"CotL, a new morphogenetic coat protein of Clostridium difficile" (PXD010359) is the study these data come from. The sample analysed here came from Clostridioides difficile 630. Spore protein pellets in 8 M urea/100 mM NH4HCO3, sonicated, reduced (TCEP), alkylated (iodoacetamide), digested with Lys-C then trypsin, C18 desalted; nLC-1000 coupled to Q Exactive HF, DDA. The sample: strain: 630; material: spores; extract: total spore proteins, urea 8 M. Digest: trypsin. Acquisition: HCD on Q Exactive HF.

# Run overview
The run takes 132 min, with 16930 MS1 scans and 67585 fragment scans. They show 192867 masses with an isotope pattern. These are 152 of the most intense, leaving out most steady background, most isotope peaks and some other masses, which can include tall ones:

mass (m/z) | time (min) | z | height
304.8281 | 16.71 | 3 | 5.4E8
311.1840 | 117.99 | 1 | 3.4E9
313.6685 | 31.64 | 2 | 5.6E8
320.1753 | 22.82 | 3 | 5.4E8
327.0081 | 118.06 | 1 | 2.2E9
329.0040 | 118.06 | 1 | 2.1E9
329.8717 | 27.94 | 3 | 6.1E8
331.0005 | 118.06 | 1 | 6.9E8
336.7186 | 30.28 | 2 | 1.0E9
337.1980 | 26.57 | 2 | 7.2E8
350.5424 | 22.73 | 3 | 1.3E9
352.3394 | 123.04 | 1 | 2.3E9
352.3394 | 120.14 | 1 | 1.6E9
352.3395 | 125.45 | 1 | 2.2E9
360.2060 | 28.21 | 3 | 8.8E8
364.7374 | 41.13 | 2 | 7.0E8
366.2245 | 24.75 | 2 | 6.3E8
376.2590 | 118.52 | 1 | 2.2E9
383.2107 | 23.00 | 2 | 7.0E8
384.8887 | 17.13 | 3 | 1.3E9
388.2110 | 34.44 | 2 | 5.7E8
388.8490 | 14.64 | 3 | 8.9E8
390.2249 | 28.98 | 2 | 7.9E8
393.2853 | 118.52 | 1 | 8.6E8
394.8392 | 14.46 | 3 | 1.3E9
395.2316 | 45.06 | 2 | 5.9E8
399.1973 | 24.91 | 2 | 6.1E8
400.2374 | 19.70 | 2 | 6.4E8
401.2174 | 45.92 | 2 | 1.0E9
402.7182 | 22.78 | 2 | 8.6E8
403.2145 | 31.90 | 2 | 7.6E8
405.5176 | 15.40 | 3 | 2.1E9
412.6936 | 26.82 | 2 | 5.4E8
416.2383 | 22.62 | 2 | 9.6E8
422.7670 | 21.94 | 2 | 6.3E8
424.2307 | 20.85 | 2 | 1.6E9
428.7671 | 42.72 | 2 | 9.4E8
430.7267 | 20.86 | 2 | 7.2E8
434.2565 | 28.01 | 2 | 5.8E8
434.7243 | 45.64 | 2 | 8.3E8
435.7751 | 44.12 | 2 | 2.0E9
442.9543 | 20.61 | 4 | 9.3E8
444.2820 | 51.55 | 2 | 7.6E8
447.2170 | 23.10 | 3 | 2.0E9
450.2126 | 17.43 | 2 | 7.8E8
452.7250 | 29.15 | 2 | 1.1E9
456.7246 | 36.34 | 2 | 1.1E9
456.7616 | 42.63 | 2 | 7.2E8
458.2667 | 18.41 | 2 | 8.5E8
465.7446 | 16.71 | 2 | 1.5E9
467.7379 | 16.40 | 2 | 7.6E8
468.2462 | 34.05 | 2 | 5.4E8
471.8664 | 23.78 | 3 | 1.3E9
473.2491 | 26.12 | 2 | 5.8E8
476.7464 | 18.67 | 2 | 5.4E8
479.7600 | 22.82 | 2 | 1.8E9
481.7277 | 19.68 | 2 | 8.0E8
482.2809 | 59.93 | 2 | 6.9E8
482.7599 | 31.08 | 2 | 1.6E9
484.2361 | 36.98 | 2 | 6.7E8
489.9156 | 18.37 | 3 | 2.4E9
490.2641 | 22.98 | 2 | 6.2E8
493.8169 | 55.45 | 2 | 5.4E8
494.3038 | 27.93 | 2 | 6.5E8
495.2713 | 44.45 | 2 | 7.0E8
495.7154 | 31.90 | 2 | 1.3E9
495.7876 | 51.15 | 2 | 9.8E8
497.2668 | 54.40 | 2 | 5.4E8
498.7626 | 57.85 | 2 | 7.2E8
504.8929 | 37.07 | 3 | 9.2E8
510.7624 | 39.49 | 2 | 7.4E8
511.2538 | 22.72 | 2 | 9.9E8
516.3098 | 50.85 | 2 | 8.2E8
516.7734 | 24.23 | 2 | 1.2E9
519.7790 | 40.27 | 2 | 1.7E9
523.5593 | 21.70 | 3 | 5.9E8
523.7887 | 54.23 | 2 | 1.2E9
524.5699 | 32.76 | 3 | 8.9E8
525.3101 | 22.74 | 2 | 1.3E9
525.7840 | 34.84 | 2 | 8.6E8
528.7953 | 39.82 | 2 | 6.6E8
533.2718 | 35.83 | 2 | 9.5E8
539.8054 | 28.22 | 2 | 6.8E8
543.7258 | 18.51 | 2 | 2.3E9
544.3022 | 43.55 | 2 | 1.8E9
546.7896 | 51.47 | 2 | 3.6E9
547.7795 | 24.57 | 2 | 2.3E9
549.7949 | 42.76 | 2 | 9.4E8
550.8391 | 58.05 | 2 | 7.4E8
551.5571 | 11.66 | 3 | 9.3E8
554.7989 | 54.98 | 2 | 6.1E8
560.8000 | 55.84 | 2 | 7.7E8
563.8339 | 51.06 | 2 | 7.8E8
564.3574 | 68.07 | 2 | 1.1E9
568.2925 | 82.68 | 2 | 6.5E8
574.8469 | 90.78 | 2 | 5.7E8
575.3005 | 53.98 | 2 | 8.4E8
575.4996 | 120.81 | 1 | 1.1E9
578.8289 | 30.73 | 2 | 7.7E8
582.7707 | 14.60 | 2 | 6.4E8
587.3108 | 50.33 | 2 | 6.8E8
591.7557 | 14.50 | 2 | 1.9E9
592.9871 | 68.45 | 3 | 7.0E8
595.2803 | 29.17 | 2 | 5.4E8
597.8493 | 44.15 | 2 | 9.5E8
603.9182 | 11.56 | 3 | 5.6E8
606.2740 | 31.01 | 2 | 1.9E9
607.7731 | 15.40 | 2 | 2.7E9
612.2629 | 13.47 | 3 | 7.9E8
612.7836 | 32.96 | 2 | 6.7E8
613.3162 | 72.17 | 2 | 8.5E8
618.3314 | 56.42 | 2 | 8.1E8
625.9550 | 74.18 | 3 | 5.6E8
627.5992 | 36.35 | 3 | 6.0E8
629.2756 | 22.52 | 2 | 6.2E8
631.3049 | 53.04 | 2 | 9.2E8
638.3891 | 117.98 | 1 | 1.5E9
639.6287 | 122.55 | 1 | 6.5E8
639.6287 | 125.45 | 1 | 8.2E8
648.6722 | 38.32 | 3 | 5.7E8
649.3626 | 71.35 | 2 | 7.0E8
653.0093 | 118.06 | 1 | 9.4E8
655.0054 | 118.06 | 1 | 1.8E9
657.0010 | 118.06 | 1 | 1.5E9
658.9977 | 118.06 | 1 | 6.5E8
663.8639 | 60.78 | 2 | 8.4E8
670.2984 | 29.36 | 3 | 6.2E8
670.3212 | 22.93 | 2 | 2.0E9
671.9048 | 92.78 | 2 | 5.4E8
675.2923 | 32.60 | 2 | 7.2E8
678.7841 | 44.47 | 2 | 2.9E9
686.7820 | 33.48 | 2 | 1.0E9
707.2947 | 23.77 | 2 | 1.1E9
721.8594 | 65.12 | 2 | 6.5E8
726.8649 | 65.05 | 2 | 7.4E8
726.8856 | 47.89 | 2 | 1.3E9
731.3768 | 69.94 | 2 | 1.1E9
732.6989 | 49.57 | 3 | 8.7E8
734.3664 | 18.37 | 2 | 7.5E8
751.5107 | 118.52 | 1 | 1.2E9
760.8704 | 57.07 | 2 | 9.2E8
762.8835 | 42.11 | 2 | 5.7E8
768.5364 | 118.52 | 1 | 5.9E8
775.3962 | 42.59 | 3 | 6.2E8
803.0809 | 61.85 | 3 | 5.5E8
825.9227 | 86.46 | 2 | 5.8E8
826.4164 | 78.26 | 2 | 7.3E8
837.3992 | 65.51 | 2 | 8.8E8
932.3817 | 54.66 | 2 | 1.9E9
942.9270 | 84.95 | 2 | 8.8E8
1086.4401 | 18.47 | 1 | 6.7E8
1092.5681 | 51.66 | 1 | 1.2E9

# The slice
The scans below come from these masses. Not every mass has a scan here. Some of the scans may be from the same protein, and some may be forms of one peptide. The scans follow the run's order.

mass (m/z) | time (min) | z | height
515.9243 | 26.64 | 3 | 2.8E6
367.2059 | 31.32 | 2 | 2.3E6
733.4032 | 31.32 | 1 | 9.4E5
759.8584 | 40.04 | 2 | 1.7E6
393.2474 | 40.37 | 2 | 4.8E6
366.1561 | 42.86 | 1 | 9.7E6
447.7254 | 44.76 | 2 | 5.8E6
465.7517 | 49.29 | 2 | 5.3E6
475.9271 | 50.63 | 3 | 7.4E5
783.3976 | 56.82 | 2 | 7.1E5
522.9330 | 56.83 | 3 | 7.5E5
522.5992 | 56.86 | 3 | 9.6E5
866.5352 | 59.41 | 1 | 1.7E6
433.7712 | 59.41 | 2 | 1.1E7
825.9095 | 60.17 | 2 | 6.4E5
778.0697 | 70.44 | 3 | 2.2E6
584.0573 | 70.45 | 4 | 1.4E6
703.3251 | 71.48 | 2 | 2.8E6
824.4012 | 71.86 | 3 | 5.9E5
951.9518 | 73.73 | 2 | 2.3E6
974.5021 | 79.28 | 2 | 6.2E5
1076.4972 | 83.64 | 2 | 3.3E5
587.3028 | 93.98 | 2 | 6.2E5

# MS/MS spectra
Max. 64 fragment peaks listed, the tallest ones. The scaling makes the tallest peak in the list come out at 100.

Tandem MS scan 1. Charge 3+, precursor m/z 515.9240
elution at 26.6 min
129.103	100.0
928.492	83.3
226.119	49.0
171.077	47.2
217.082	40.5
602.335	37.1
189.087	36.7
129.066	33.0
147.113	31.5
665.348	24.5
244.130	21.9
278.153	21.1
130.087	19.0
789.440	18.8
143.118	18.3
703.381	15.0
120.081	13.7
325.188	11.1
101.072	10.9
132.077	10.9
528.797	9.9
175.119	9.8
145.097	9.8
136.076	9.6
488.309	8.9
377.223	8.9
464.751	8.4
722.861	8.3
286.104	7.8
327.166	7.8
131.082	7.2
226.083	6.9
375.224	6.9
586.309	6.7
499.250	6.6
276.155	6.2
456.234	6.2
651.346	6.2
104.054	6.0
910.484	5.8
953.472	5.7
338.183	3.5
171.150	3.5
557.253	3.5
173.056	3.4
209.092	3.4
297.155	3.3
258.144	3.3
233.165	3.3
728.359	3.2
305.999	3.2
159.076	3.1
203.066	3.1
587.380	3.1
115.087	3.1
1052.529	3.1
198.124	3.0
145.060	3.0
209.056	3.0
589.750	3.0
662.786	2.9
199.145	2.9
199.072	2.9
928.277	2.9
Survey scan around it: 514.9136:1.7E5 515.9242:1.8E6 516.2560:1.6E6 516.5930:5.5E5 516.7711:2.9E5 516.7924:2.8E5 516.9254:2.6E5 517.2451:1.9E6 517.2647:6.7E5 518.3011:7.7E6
Sequences that fit: {"TDSADKPQTPQVMK": "confident"}
Fragment assignments: 129.10 y(1)-H2O; 928.49 y(8); 226.12 internal PQ; 217.08 b(2); 602.34 y(5); 189.09 a(2); 147.11 y(1); 665.35 y(12)++; 244.13 internal DK; 278.15 y(2); 130.09 y(1)-NH3; 703.38 y(6); 325.19 internal PQV; 101.07 imm Q; 528.80 y(9)++; 377.22 y(3); 464.75 y(8)++; 722.86 y(13)++; 286.10 b(3)-H2O; 327.17 internal PQT; 131.08 internal SA-CO; 586.31 y(10)++; 456.23 y(8)-NH3++; 651.35 internal PQTPQV; 104.05 imm M; 910.48 y(8)-H2O; 159.08 internal SA; 203.07 internal DS; 198.12 internal PQ-CO; 199.07 b(2)-H2O

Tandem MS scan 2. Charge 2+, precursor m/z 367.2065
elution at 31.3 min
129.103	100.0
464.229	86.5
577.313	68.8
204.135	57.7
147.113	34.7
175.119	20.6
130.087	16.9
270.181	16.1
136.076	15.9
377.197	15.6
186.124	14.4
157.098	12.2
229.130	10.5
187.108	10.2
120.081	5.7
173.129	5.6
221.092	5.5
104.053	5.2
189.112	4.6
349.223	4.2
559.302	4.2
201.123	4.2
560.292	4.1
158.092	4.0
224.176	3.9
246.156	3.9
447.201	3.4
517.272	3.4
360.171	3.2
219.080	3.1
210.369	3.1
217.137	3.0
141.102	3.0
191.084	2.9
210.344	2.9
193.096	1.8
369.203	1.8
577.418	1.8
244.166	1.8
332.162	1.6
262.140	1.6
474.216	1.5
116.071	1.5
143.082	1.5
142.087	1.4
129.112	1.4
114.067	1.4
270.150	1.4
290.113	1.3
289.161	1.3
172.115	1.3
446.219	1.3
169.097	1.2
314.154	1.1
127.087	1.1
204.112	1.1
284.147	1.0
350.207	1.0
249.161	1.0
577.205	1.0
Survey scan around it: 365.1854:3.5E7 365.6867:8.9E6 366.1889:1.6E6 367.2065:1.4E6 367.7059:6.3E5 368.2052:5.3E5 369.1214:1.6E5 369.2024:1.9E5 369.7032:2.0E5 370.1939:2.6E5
Sequences that fit: {"GVISMAR": "confident"}
Fragment assignments: 129.10 a(2); 464.23 y(4); 577.31 y(5); 175.12 y(1); 270.18 b(3); 377.20 y(3); 157.10 b(2); 229.13 y(2)-NH3; 173.13 internal IS-CO; 104.05 imm M; 559.30 y(5)-H2O; 201.12 internal IS; 560.29 y(5)-NH3; 158.09 y(1)-NH3; 246.16 y(2); 447.20 y(4)-NH3; 360.17 y(3)-NH3; 219.08 internal SM; 191.08 internal SM-CO; 332.16 internal ISM; 289.16 y(5)++; 446.22 y(4)-H2O; 314.15 internal ISM-H2O

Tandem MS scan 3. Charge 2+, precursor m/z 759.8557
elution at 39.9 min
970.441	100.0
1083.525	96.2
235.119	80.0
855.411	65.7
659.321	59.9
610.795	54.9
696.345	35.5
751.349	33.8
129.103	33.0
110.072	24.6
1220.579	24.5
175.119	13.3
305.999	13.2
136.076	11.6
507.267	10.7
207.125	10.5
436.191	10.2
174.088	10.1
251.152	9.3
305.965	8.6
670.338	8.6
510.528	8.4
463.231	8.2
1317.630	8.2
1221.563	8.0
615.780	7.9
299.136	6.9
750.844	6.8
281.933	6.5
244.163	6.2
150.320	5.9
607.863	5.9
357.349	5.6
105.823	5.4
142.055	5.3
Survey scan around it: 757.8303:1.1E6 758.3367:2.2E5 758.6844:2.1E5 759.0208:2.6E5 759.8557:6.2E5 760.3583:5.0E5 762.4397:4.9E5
Sequences that fit: {"NSPHLDGQYAGFGR": "confident"}
Fragment assignments: 970.44 y(9); 1083.53 y(10); 235.12 internal PH; 855.41 y(8); 659.32 y(12)++; 610.80 y(11)++; 751.35 precursor-NH3++; 110.07 imm H; 1220.58 y(11); 175.12 y(1); 136.08 imm Y; 507.27 y(5); 207.13 internal PH-CO; 436.19 b(4); 174.09 a(2); 251.15 internal HL; 670.34 y(6); 463.23 internal PHLD; 1317.63 y(12); 299.14 b(3)

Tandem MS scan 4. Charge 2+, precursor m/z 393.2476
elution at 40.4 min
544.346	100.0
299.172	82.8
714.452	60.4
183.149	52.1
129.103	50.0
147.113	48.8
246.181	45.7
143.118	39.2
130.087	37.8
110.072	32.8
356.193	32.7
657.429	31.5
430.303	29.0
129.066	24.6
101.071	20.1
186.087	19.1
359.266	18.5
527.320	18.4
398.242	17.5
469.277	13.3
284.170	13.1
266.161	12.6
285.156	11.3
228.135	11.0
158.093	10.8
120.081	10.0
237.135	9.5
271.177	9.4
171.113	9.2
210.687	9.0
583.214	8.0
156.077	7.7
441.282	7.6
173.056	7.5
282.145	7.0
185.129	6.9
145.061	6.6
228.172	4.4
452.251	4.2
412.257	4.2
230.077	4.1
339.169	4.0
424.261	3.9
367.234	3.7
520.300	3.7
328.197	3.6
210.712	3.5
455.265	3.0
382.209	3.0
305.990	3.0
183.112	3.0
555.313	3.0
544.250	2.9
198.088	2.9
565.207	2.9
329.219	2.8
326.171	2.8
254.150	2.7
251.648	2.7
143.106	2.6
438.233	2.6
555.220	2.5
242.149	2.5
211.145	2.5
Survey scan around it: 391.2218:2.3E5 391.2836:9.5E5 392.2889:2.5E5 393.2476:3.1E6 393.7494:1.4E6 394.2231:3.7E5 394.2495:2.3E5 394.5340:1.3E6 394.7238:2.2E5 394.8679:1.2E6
Sequences that fit: {"AAVNLGLK": "possible"}
Fragment assignments: 544.35 y(5); 714.45 y(7); 129.10 y(1)-H2O; 147.11 y(1); 130.09 y(1)-NH3; 356.19 b(4); 430.30 y(4); 527.32 y(5)-NH3; 398.24 internal AVNL; 469.28 b(5); 285.16 internal AVN; 441.28 a(5); 452.25 b(5)-NH3; 339.17 b(4)-NH3; 328.20 a(4); 242.15 b(3)

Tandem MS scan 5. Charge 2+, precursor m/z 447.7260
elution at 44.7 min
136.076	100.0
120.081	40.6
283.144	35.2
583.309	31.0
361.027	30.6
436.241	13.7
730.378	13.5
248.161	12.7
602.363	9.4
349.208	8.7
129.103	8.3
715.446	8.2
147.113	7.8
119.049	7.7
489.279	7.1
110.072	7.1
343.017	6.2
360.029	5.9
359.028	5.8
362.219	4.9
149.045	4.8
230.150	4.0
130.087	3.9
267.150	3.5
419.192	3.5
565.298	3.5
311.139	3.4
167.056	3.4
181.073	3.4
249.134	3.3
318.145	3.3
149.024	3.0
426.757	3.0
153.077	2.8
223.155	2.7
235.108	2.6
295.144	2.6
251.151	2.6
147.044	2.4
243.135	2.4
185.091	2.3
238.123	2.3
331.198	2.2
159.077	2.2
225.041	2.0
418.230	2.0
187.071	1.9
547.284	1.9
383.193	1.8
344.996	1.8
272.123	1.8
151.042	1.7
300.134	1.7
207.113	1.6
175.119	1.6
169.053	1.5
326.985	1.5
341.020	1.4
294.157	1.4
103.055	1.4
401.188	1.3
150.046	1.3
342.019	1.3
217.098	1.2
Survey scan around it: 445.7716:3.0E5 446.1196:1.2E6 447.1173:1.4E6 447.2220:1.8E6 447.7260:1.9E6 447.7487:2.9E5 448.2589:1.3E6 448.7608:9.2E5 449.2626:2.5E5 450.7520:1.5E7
Sequences that fit: {"YFFSTTK at M+1": "confident"}
Fragment assignments: 136.08 imm Y; 120.08 imm F; 283.14 a(2); 583.31 y(5); 436.24 y(4); 730.38 y(6); 248.16 y(2); 349.21 y(3); 129.10 y(1)-H2O; 147.11 y(1); 230.15 y(2)-H2O; 130.09 y(1)-NH3; 267.15 internal FF-CO; 565.30 y(5)-H2O; 311.14 b(2); 235.11 internal FS; 295.14 internal FF; 331.20 y(3)-H2O; 418.23 y(4)-H2O; 207.11 internal FS-CO; 217.10 internal FS-H2O

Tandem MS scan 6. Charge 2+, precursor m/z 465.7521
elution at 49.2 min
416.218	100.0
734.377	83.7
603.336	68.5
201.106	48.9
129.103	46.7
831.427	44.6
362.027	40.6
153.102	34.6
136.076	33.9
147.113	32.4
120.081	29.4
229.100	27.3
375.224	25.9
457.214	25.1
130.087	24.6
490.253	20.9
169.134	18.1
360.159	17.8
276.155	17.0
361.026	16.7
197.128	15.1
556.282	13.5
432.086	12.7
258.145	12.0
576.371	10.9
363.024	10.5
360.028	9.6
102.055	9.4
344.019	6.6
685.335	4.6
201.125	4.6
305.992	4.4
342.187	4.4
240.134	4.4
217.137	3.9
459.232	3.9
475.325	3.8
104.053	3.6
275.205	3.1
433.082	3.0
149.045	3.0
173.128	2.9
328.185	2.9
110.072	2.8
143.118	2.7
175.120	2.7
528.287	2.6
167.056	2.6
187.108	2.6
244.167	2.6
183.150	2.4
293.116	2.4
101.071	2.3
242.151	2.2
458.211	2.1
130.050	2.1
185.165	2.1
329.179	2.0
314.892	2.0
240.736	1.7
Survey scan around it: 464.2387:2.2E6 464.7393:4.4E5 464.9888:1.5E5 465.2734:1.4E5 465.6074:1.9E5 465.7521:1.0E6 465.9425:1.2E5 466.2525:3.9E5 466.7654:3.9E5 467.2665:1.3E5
Sequences that fit: {"VPMLDVEK": "confident"}
Fragment assignments: 416.22 y(7)++; 734.38 y(6); 603.34 y(5); 201.11 internal PM-CO; 129.10 y(1)-H2O; 831.43 y(7); 147.11 y(1); 229.10 internal PM; 375.22 y(3); 457.21 internal PMLD; 130.09 y(1)-NH3; 490.25 y(4); 169.13 a(2); 360.16 internal MLD; 276.16 y(2); 197.13 b(2); 556.28 b(5); 258.15 y(2)-H2O; 102.06 imm E; 342.19 internal PML; 104.05 imm M; 328.19 internal LDV; 528.29 a(5)

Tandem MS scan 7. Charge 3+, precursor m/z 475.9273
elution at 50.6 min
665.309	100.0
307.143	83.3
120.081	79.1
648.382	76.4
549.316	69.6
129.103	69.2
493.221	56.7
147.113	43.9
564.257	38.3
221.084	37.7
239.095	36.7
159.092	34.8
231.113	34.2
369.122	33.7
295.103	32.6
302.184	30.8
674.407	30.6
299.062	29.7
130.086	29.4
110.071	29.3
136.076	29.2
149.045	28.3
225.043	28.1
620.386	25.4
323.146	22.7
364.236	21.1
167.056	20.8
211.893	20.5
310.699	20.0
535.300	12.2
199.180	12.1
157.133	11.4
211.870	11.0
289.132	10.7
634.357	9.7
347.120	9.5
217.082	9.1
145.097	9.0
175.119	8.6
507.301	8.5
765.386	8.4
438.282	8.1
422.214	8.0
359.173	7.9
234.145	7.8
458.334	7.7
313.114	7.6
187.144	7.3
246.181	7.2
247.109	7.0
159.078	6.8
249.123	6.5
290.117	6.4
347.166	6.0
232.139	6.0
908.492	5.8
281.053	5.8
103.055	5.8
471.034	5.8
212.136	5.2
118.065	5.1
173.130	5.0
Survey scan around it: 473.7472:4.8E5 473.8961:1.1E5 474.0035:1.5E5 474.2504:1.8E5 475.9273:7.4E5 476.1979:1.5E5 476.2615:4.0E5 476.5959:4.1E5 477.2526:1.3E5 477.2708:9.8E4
Sequences that fit: {"LIHGQVITAWC[+57.0215]K": "confident"}
Fragment assignments: 665.31 y(5); 307.14 y(2); 648.38 b(6); 549.32 b(5); 129.10 y(1)-H2O; 493.22 y(3); 147.11 y(1); 564.26 y(4); 159.09 imm W; 130.09 y(1)-NH3; 110.07 imm H; 620.39 a(6); 323.15 internal HGQ; 364.24 b(3); 199.18 a(2); 289.13 y(2)-H2O; 347.12 internal WC[+57.0215]; 422.21 internal HGQV; 359.17 internal TAW; 290.12 y(2)-NH3

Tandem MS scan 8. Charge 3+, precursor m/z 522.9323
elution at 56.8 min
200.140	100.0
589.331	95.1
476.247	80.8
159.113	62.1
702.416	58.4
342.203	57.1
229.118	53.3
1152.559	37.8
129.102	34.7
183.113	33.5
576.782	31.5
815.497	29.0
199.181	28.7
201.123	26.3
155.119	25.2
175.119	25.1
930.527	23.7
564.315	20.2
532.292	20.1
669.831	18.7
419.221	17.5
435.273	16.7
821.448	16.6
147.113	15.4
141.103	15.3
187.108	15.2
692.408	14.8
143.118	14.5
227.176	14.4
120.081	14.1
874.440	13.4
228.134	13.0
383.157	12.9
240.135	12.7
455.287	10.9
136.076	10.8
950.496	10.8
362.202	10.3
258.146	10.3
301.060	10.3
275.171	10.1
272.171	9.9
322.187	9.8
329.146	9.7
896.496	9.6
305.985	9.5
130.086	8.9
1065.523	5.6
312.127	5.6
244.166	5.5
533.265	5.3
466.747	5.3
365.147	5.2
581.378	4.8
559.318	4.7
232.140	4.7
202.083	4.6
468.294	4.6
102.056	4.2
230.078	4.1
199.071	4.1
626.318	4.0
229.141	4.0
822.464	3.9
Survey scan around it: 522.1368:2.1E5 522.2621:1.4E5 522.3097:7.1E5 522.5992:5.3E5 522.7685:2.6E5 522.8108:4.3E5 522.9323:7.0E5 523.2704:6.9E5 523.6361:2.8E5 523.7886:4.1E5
Sequences that fit: {"NISVSDEEKEIFR at M+1": "confident"}
Fragment assignments: 200.14 a(2); 1152.56 y(9); 576.78 y(9)++; 175.12 y(1); 564.32 y(4); 669.83 y(11)++; 435.27 y(3); 821.45 y(6); 692.41 y(5); 120.08 imm F; 228.13 b(2); 950.50 y(7); 322.19 y(2); 1065.52 y(8); 533.27 y(8)++; 466.75 y(7)-H2O++; 102.06 imm E; 626.32 y(10)++

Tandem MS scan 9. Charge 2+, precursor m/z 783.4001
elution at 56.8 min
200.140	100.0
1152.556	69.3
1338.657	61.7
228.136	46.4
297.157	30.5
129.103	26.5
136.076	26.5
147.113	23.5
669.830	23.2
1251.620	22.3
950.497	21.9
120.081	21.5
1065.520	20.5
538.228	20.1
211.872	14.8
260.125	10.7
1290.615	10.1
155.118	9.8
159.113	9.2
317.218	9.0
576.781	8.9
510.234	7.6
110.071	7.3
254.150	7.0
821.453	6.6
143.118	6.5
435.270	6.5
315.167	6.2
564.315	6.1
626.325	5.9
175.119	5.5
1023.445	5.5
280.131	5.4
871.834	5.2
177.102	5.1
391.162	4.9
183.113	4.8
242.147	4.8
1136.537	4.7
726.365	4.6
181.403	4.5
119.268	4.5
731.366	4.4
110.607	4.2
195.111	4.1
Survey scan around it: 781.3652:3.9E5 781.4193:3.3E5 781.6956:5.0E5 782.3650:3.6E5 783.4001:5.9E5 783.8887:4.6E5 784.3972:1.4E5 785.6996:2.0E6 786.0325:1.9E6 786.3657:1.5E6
Sequences that fit: {"NISVSDEEKEIFR": "probable"}
Fragment assignments: 200.14 a(2); 1152.56 y(9); 1338.66 y(11); 228.14 b(2); 297.16 b(3)-H2O; 669.83 y(11)++; 1251.62 y(10); 950.50 y(7); 120.08 imm F; 1065.52 y(8); 576.78 y(9)++; 821.45 y(6); 435.27 y(3); 315.17 b(3); 564.32 y(4); 626.33 y(10)++; 175.12 y(1); 726.37 y(12)++

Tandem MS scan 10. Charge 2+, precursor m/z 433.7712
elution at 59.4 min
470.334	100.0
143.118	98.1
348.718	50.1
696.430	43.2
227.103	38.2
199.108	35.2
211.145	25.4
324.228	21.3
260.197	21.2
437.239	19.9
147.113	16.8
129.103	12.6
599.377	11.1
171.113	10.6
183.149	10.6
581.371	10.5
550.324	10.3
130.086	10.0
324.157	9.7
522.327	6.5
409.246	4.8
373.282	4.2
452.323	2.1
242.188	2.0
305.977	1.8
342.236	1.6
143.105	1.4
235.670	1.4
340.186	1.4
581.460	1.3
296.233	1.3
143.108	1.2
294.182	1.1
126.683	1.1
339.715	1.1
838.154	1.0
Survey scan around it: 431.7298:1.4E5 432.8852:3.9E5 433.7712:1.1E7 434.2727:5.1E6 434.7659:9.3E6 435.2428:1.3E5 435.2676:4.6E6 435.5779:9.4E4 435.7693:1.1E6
Sequences that fit: {"GLPEPLLK": "confident"}
Fragment assignments: 470.33 y(4); 143.12 a(2); 348.72 y(6)++; 696.43 y(6); 227.10 internal PE; 199.11 internal PE-CO; 211.15 internal LP; 324.23 internal PLL; 260.20 y(2); 437.24 internal LPEP; 147.11 y(1); 129.10 y(1)-H2O; 599.38 y(5); 171.11 b(2); 183.15 internal LP-CO; 581.37 y(5)-H2O; 550.32 internal PEPLL; 130.09 y(1)-NH3; 324.16 internal PEP; 373.28 y(3); 452.32 y(4)-H2O; 242.19 y(2)-H2O; 235.67 y(4)++; 340.19 internal LPE; 339.72 y(6)-H2O++

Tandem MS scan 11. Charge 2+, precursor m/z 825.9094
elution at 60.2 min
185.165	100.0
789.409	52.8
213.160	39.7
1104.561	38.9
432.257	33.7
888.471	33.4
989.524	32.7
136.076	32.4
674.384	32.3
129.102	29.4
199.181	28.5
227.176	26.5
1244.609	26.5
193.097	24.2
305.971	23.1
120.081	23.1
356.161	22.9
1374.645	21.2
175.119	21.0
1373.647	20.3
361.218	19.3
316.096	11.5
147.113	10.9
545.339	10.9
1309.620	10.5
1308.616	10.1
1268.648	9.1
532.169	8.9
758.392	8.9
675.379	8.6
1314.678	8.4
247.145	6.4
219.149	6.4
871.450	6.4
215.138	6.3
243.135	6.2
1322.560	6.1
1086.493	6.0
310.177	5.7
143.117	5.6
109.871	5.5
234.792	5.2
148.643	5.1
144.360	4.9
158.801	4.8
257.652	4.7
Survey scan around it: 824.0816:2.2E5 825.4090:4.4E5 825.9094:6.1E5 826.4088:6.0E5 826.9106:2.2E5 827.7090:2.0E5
Sequences that fit: {"VIEGM[+15.9949]DTVDEIASVR at M+1": "confident"}
Fragment assignments: 185.17 a(2); 789.41 y(7); 213.16 b(2); 1104.56 y(10); 432.26 y(4); 888.47 y(8); 989.52 y(9); 674.38 y(6); 1244.61 y(12)-CH4SO; 1374.65 y(13)-CH4SO M+1; 175.12 y(1); 1373.65 y(13)-CH4SO; 361.22 y(3); 545.34 y(5); 1309.62 y(12) M+1; 1308.62 y(12); 871.45 y(8)-NH3; 215.14 internal IE-CO; 243.14 internal IE

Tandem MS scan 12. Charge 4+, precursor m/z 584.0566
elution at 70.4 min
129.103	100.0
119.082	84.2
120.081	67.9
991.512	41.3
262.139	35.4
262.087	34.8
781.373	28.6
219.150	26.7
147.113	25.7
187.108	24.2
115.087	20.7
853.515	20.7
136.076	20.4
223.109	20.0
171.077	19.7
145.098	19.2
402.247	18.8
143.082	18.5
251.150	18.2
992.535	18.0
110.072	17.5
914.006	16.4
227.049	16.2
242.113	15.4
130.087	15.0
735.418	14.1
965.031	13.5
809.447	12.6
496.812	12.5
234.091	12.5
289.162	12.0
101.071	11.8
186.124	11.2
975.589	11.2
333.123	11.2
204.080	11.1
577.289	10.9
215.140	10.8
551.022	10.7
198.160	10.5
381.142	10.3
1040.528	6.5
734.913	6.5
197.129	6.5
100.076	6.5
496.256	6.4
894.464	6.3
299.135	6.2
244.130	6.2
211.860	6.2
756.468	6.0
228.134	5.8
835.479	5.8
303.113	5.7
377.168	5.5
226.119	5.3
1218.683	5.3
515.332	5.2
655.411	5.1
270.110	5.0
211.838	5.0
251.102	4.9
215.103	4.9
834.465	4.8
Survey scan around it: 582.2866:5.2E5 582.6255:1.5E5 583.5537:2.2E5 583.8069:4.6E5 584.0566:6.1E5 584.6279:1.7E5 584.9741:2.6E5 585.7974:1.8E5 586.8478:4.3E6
Sequences that fit: {"TC[+57.0215]AATGSTLHLVKPLGFSLDDK at M+2": "confident"}
Fragment assignments: 129.10 y(1)-H2O; 120.08 imm F; 991.51 y(9); 262.14 y(2); 262.09 b(2); 781.37 y(7); 147.11 y(1); 110.07 imm H; 914.01 y(17)++; 130.09 y(1)-NH3; 735.42 y(13)++ M+1; 234.09 a(2); 333.12 b(3); 577.29 y(5); 734.91 y(13)++; 496.26 y(9)++; 894.46 y(8); 244.13 y(2)-H2O; 303.11 internal C[+57.0215]AA; 377.17 y(3); 1218.68 y(11)

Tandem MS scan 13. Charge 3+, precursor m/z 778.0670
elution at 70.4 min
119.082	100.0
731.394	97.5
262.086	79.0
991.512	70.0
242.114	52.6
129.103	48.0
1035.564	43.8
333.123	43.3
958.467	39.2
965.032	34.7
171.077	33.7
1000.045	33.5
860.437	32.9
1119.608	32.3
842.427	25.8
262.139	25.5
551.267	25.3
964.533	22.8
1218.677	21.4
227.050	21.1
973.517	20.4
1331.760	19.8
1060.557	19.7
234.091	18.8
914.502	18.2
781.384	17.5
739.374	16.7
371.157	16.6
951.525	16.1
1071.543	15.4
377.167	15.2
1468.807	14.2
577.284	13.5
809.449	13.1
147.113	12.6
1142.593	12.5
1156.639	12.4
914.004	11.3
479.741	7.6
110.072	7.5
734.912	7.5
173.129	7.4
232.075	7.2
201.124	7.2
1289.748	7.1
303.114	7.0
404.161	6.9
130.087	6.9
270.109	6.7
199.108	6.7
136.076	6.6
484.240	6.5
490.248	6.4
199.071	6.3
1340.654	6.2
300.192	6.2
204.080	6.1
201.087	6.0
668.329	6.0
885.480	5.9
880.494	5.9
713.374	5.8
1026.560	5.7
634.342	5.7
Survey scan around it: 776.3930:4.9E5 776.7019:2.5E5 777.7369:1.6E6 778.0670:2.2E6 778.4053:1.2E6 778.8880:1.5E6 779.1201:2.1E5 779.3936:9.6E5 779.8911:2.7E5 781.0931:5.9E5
Sequences that fit: {"TC[+57.0215]AATGSTLHLVKPLGFSLDDK at M+1": "probable"}
Fragment assignments: 262.09 b(2); 991.51 y(9); 129.10 y(1)-H2O; 1035.56 y(20)++; 333.12 b(3); 965.03 y(18)++ M+1; 1000.05 y(19)++; 1119.61 y(10); 262.14 y(2); 964.53 y(18)++; 1218.68 y(11); 1331.76 y(12); 234.09 a(2); 914.50 y(17)++ M+1; 781.38 y(7); 377.17 y(3); 1468.81 y(13); 577.28 y(5); 147.11 y(1); 914.00 y(17)++; 110.07 imm H; 734.91 y(13)++; 173.13 internal SL-CO; 232.08 internal C[+57.0215]A; 201.12 internal SL; 303.11 internal C[+57.0215]AA; 404.16 b(4); 130.09 y(1)-NH3; 490.25 y(4); 204.08 internal C[+57.0215]A-CO; 1026.56 y(20)-H2O++

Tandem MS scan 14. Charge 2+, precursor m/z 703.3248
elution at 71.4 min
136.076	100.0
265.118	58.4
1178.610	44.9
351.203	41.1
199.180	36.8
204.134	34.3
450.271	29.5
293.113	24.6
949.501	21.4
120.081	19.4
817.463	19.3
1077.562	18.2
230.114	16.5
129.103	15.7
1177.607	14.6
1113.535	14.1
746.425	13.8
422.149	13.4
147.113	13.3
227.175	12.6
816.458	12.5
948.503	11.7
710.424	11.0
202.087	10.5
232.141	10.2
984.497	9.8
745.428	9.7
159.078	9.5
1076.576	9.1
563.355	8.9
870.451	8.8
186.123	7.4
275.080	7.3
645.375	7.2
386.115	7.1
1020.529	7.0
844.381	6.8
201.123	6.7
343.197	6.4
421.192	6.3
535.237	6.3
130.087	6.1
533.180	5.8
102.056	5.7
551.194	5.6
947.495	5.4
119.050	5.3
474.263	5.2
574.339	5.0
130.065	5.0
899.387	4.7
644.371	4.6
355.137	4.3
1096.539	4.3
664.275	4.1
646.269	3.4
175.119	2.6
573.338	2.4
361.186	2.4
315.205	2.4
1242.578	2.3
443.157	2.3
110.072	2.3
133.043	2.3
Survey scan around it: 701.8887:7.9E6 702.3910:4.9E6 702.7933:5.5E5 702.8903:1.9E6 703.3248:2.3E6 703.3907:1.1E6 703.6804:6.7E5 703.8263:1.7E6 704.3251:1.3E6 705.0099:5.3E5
Sequences that fit: {"YEENC[+57.0215]FIVFGK": "confident"}
Fragment assignments: 136.08 imm Y; 265.12 a(2); 351.20 y(3); 204.13 y(2); 450.27 y(4); 293.11 b(2); 120.08 imm F; 129.10 y(1)-H2O; 1113.54 y(9); 422.15 internal NC[+57.0215]F; 147.11 y(1); 710.42 y(6); 984.50 y(8); 563.36 y(5); 870.45 y(7); 186.12 y(2)-H2O; 275.08 internal NC[+57.0215]; 421.19 internal C[+57.0215]FI; 535.24 internal NC[+57.0215]FI; 130.09 y(1)-NH3; 102.06 imm E; 551.19 internal ENC[+57.0215]F; 1242.58 y(10); 133.04 imm C(cam)
Further peaks fit a co-eluting peptide: LITGAMATAVIEGR (2+, m/z 701.88): 175.12 y(1); 227.18 b(2); 232.14 y(2); 361.19 y(3); 573.34 y(5); 644.37 y(6); 816.46 y(8); 947.50 y(9)

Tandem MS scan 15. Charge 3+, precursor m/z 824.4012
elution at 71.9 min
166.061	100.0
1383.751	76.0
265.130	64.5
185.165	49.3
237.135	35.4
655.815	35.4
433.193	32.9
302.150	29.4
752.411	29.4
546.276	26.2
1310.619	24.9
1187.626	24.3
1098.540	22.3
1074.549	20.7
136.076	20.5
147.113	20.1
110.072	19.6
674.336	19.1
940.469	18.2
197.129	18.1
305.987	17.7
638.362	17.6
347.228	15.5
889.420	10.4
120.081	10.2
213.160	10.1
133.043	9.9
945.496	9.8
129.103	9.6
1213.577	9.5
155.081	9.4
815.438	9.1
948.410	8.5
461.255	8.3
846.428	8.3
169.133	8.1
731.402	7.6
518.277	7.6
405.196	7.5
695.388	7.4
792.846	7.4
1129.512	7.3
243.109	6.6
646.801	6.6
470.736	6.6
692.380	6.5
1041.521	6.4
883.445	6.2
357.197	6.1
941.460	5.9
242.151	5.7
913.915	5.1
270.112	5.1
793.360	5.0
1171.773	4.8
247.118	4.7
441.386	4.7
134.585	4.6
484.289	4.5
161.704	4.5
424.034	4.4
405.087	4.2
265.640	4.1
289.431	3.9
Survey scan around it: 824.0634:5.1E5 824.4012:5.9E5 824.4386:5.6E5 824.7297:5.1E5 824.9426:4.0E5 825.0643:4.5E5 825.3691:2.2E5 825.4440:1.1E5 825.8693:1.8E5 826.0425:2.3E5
Sequences that fit: {"VIPGFMIQGGC[+57.0215]PN[+0.9840]GTGMGGPGHSIK at M+1": "probable"}
Fragment assignments: 185.17 a(2); 655.82 y(14)++; 433.19 internal PGFM; 302.15 internal PGF; 752.41 y(8); 546.28 internal PGFMI; 1310.62 y(14); 1098.54 y(12); 147.11 y(1); 110.07 imm H; 674.34 internal PGFMIQ; 940.47 y(10); 638.36 y(6); 347.23 y(3); 120.08 imm F; 213.16 b(2); 133.04 imm C(cam); 129.10 y(1)-H2O; 1213.58 y(13); 695.39 y(7); 792.85 y(17)++; 1129.51 y(23)++; 243.11 internal QGG; 646.80 y(14)-H2O++; 470.74 y(10)++; 1041.52 y(11); 883.45 y(9); 484.29 y(4)

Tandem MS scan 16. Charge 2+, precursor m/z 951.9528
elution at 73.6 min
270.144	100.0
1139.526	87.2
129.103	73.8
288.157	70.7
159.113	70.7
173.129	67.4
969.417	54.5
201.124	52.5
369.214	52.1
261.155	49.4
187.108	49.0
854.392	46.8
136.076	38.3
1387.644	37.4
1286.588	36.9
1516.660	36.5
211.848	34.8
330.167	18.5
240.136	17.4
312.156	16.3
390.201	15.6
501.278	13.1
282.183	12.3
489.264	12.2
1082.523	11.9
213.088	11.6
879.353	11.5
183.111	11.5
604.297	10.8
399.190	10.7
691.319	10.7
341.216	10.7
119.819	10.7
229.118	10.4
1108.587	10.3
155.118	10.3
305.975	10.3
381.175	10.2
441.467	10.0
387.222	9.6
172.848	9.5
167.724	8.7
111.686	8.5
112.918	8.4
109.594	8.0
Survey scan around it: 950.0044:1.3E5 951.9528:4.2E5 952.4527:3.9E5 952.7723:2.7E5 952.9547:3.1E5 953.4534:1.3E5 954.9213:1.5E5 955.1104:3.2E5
Sequences that fit: {"SVTVETFGIDYSDVEKN": "confident"}
Fragment assignments: 270.14 b(3)-H2O; 1139.53 y(10); 288.16 b(3); 159.11 a(2); 173.13 internal VT-CO; 969.42 y(8); 201.12 internal VT; 369.21 b(4)-H2O; 261.16 y(2); 187.11 b(2); 854.39 y(7); 136.08 imm Y; 1387.64 y(12); 1286.59 y(11); 1516.66 y(13); 330.17 internal TVE; 312.16 internal TVE-H2O; 390.20 y(3); 489.26 y(4); 183.11 internal VT-H2O; 604.30 y(5); 691.32 y(6); 229.12 internal VE; 387.22 b(4)

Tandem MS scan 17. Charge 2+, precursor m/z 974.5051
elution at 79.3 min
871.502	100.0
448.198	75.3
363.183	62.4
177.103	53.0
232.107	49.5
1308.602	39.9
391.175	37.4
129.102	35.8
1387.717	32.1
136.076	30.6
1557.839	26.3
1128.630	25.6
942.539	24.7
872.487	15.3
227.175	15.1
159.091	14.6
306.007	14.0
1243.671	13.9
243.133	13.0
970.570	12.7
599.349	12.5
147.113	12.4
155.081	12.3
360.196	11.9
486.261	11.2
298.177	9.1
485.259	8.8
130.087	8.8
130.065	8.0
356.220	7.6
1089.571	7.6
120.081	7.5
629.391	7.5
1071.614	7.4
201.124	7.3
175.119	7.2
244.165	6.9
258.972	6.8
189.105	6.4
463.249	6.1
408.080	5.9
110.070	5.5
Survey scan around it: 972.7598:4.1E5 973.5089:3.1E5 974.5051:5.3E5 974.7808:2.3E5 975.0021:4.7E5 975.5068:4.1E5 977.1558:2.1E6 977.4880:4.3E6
Sequences that fit: no reliable match

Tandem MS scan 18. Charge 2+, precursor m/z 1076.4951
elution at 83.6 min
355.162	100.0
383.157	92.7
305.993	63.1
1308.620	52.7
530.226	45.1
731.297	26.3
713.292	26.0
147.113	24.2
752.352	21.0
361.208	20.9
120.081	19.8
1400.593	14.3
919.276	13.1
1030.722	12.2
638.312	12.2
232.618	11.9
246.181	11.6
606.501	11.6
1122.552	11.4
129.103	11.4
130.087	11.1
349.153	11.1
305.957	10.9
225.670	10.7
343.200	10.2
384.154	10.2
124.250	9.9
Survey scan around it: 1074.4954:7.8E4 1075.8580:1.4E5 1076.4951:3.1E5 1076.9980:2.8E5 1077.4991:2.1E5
Sequences that fit: {"[-17.0265]-QGDVFNSITNNNLNNYDVK": "probable"}
Fragment assignments: 355.16 a(4); 383.16 b(4); 1308.62 y(11); 530.23 b(5); 731.30 b(7); 713.29 b(7)-H2O; 147.11 y(1); 752.35 y(6); 361.21 y(3); 120.08 imm F; 638.31 y(5); 246.18 y(2); 129.10 y(1)-H2O; 130.09 y(1)-NH3; 349.15 internal FNS; 343.20 y(3)-H2O

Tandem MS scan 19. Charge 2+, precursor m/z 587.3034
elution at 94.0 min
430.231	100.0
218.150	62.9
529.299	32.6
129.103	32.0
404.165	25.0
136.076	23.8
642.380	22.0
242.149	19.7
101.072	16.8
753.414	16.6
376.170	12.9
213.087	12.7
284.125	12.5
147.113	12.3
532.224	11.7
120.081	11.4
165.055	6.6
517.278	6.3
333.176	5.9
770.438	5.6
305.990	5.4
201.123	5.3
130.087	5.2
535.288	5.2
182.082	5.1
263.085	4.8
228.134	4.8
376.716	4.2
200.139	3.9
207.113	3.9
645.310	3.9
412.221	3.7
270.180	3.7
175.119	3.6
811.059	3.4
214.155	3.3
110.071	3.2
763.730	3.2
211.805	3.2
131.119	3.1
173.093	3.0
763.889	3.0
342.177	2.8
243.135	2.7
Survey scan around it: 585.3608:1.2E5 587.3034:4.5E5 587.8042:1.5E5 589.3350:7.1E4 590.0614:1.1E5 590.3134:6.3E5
Sequences that fit: {"C[+39.9949]FIQIVPDAK": "likely"}
Fragment assignments: 430.23 y(4); 218.15 y(2); 529.30 y(5); 129.10 y(1)-H2O; 404.17 b(3); 642.38 y(6); 242.15 internal IQ; 101.07 imm Q; 753.41 y(7)-NH3; 376.17 a(3); 213.09 internal PD; 284.13 internal PDA; 147.11 y(1); 532.22 b(4); 120.08 imm F; 333.18 y(3); 770.44 y(7); 201.12 y(2)-NH3; 130.09 y(1)-NH3; 263.09 a(2); 376.72 y(7)-H2O++; 200.14 y(2)-H2O; 645.31 b(5); 412.22 y(4)-H2O; 214.16 internal IQ-CO

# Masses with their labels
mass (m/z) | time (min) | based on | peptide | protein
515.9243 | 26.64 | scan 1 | TDSADKPQTPQVMK | ppiB
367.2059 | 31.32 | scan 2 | GVISMAR | ppiB
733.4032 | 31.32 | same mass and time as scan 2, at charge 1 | GVISMAR | ppiB
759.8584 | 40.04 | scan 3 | NSPHLDGQYAGFGR | ppiB
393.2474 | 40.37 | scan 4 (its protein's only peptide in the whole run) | AAVNLGLK (uncertain) | Oxidoreductase, FAD dependent (Q185D9), if the peptide is right (rests on one peptide)
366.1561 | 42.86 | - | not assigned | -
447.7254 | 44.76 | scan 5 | YFFSTTK at M+1 | Putative tRNA (cytidine(34)-2'-O)-methyltransferase (Q189B1)
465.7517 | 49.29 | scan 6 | VPMLDVEK | Putative tRNA (cytidine(34)-2'-O)-methyltransferase (Q189B1)
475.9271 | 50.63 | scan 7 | LIHGQVITAWC[+57.0215]K | PTS system, mannose/fructose/sorbose IIB component (Q188T4)
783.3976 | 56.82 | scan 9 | NISVSDEEKEIFR | PTS system, mannose/fructose/sorbose IIB component (Q188T4)
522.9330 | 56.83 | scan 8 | NISVSDEEKEIFR at M+1 | PTS system, mannose/fructose/sorbose IIB component (Q188T4)
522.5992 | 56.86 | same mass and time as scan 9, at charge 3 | NISVSDEEKEIFR | PTS system, mannose/fructose/sorbose IIB component (Q188T4)
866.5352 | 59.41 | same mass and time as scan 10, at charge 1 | GLPEPLLK | Putative tRNA (cytidine(34)-2'-O)-methyltransferase (Q189B1)
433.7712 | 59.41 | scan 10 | GLPEPLLK | Putative tRNA (cytidine(34)-2'-O)-methyltransferase (Q189B1)
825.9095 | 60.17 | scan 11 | VIEGM[+15.9949]DTVDEIASVR at M+1 | ppiB
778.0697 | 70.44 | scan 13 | TC[+57.0215]AATGSTLHLVKPLGFSLDDK at M+1 | Putative tRNA (cytidine(34)-2'-O)-methyltransferase (Q189B1)
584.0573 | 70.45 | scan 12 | TC[+57.0215]AATGSTLHLVKPLGFSLDDK at M+2 | Putative tRNA (cytidine(34)-2'-O)-methyltransferase (Q189B1)
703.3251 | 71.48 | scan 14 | YEENC[+57.0215]FIVFGK | Putative tRNA (cytidine(34)-2'-O)-methyltransferase (Q189B1)
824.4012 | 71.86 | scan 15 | VIPGFMIQGGC[+57.0215]PN[+0.9840]GTGMGGPGHSIK at M+1 | ppiB
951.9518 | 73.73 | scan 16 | SVTVETFGIDYSDVEKN | ppiB
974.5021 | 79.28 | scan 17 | not assigned | -
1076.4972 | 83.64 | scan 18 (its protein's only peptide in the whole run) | [-17.0265]-QGDVFNSITNNNLNNYDVK | Uncharacterized protein (Q189D5) (rests on one peptide)
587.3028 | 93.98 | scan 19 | C[+39.9949]FIQIVPDAK (uncertain) | PTS system, mannose/fructose/sorbose IIB component (Q188T4), if the peptide is right

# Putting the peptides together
- Scans 1, 2, 3, 11, 15 and 16: 6 peptides of Peptidyl-prolyl cis-trans isomerase (ppiB, Q18D70). These scans cover residues 51-75, 92-98 and 115-174 of its 174 residues.
- Scans 5, 6, 10, 12, 13 and 14: 5 peptides of Putative tRNA (cytidine(34)-2'-O)-methyltransferase (CD630_05660, Q189B1). These scans cover residues 22-43, 76-82, 92-102, 106-113 and 122-129 of its 156 residues.
- Scans 7, 8 and 9: 2 peptides of PTS system, mannose/fructose/sorbose IIB component (CD630_04920, Q188T4). These scans cover residues 13-24 and 119-131 of its 157 residues. Scan 19 may belong here too.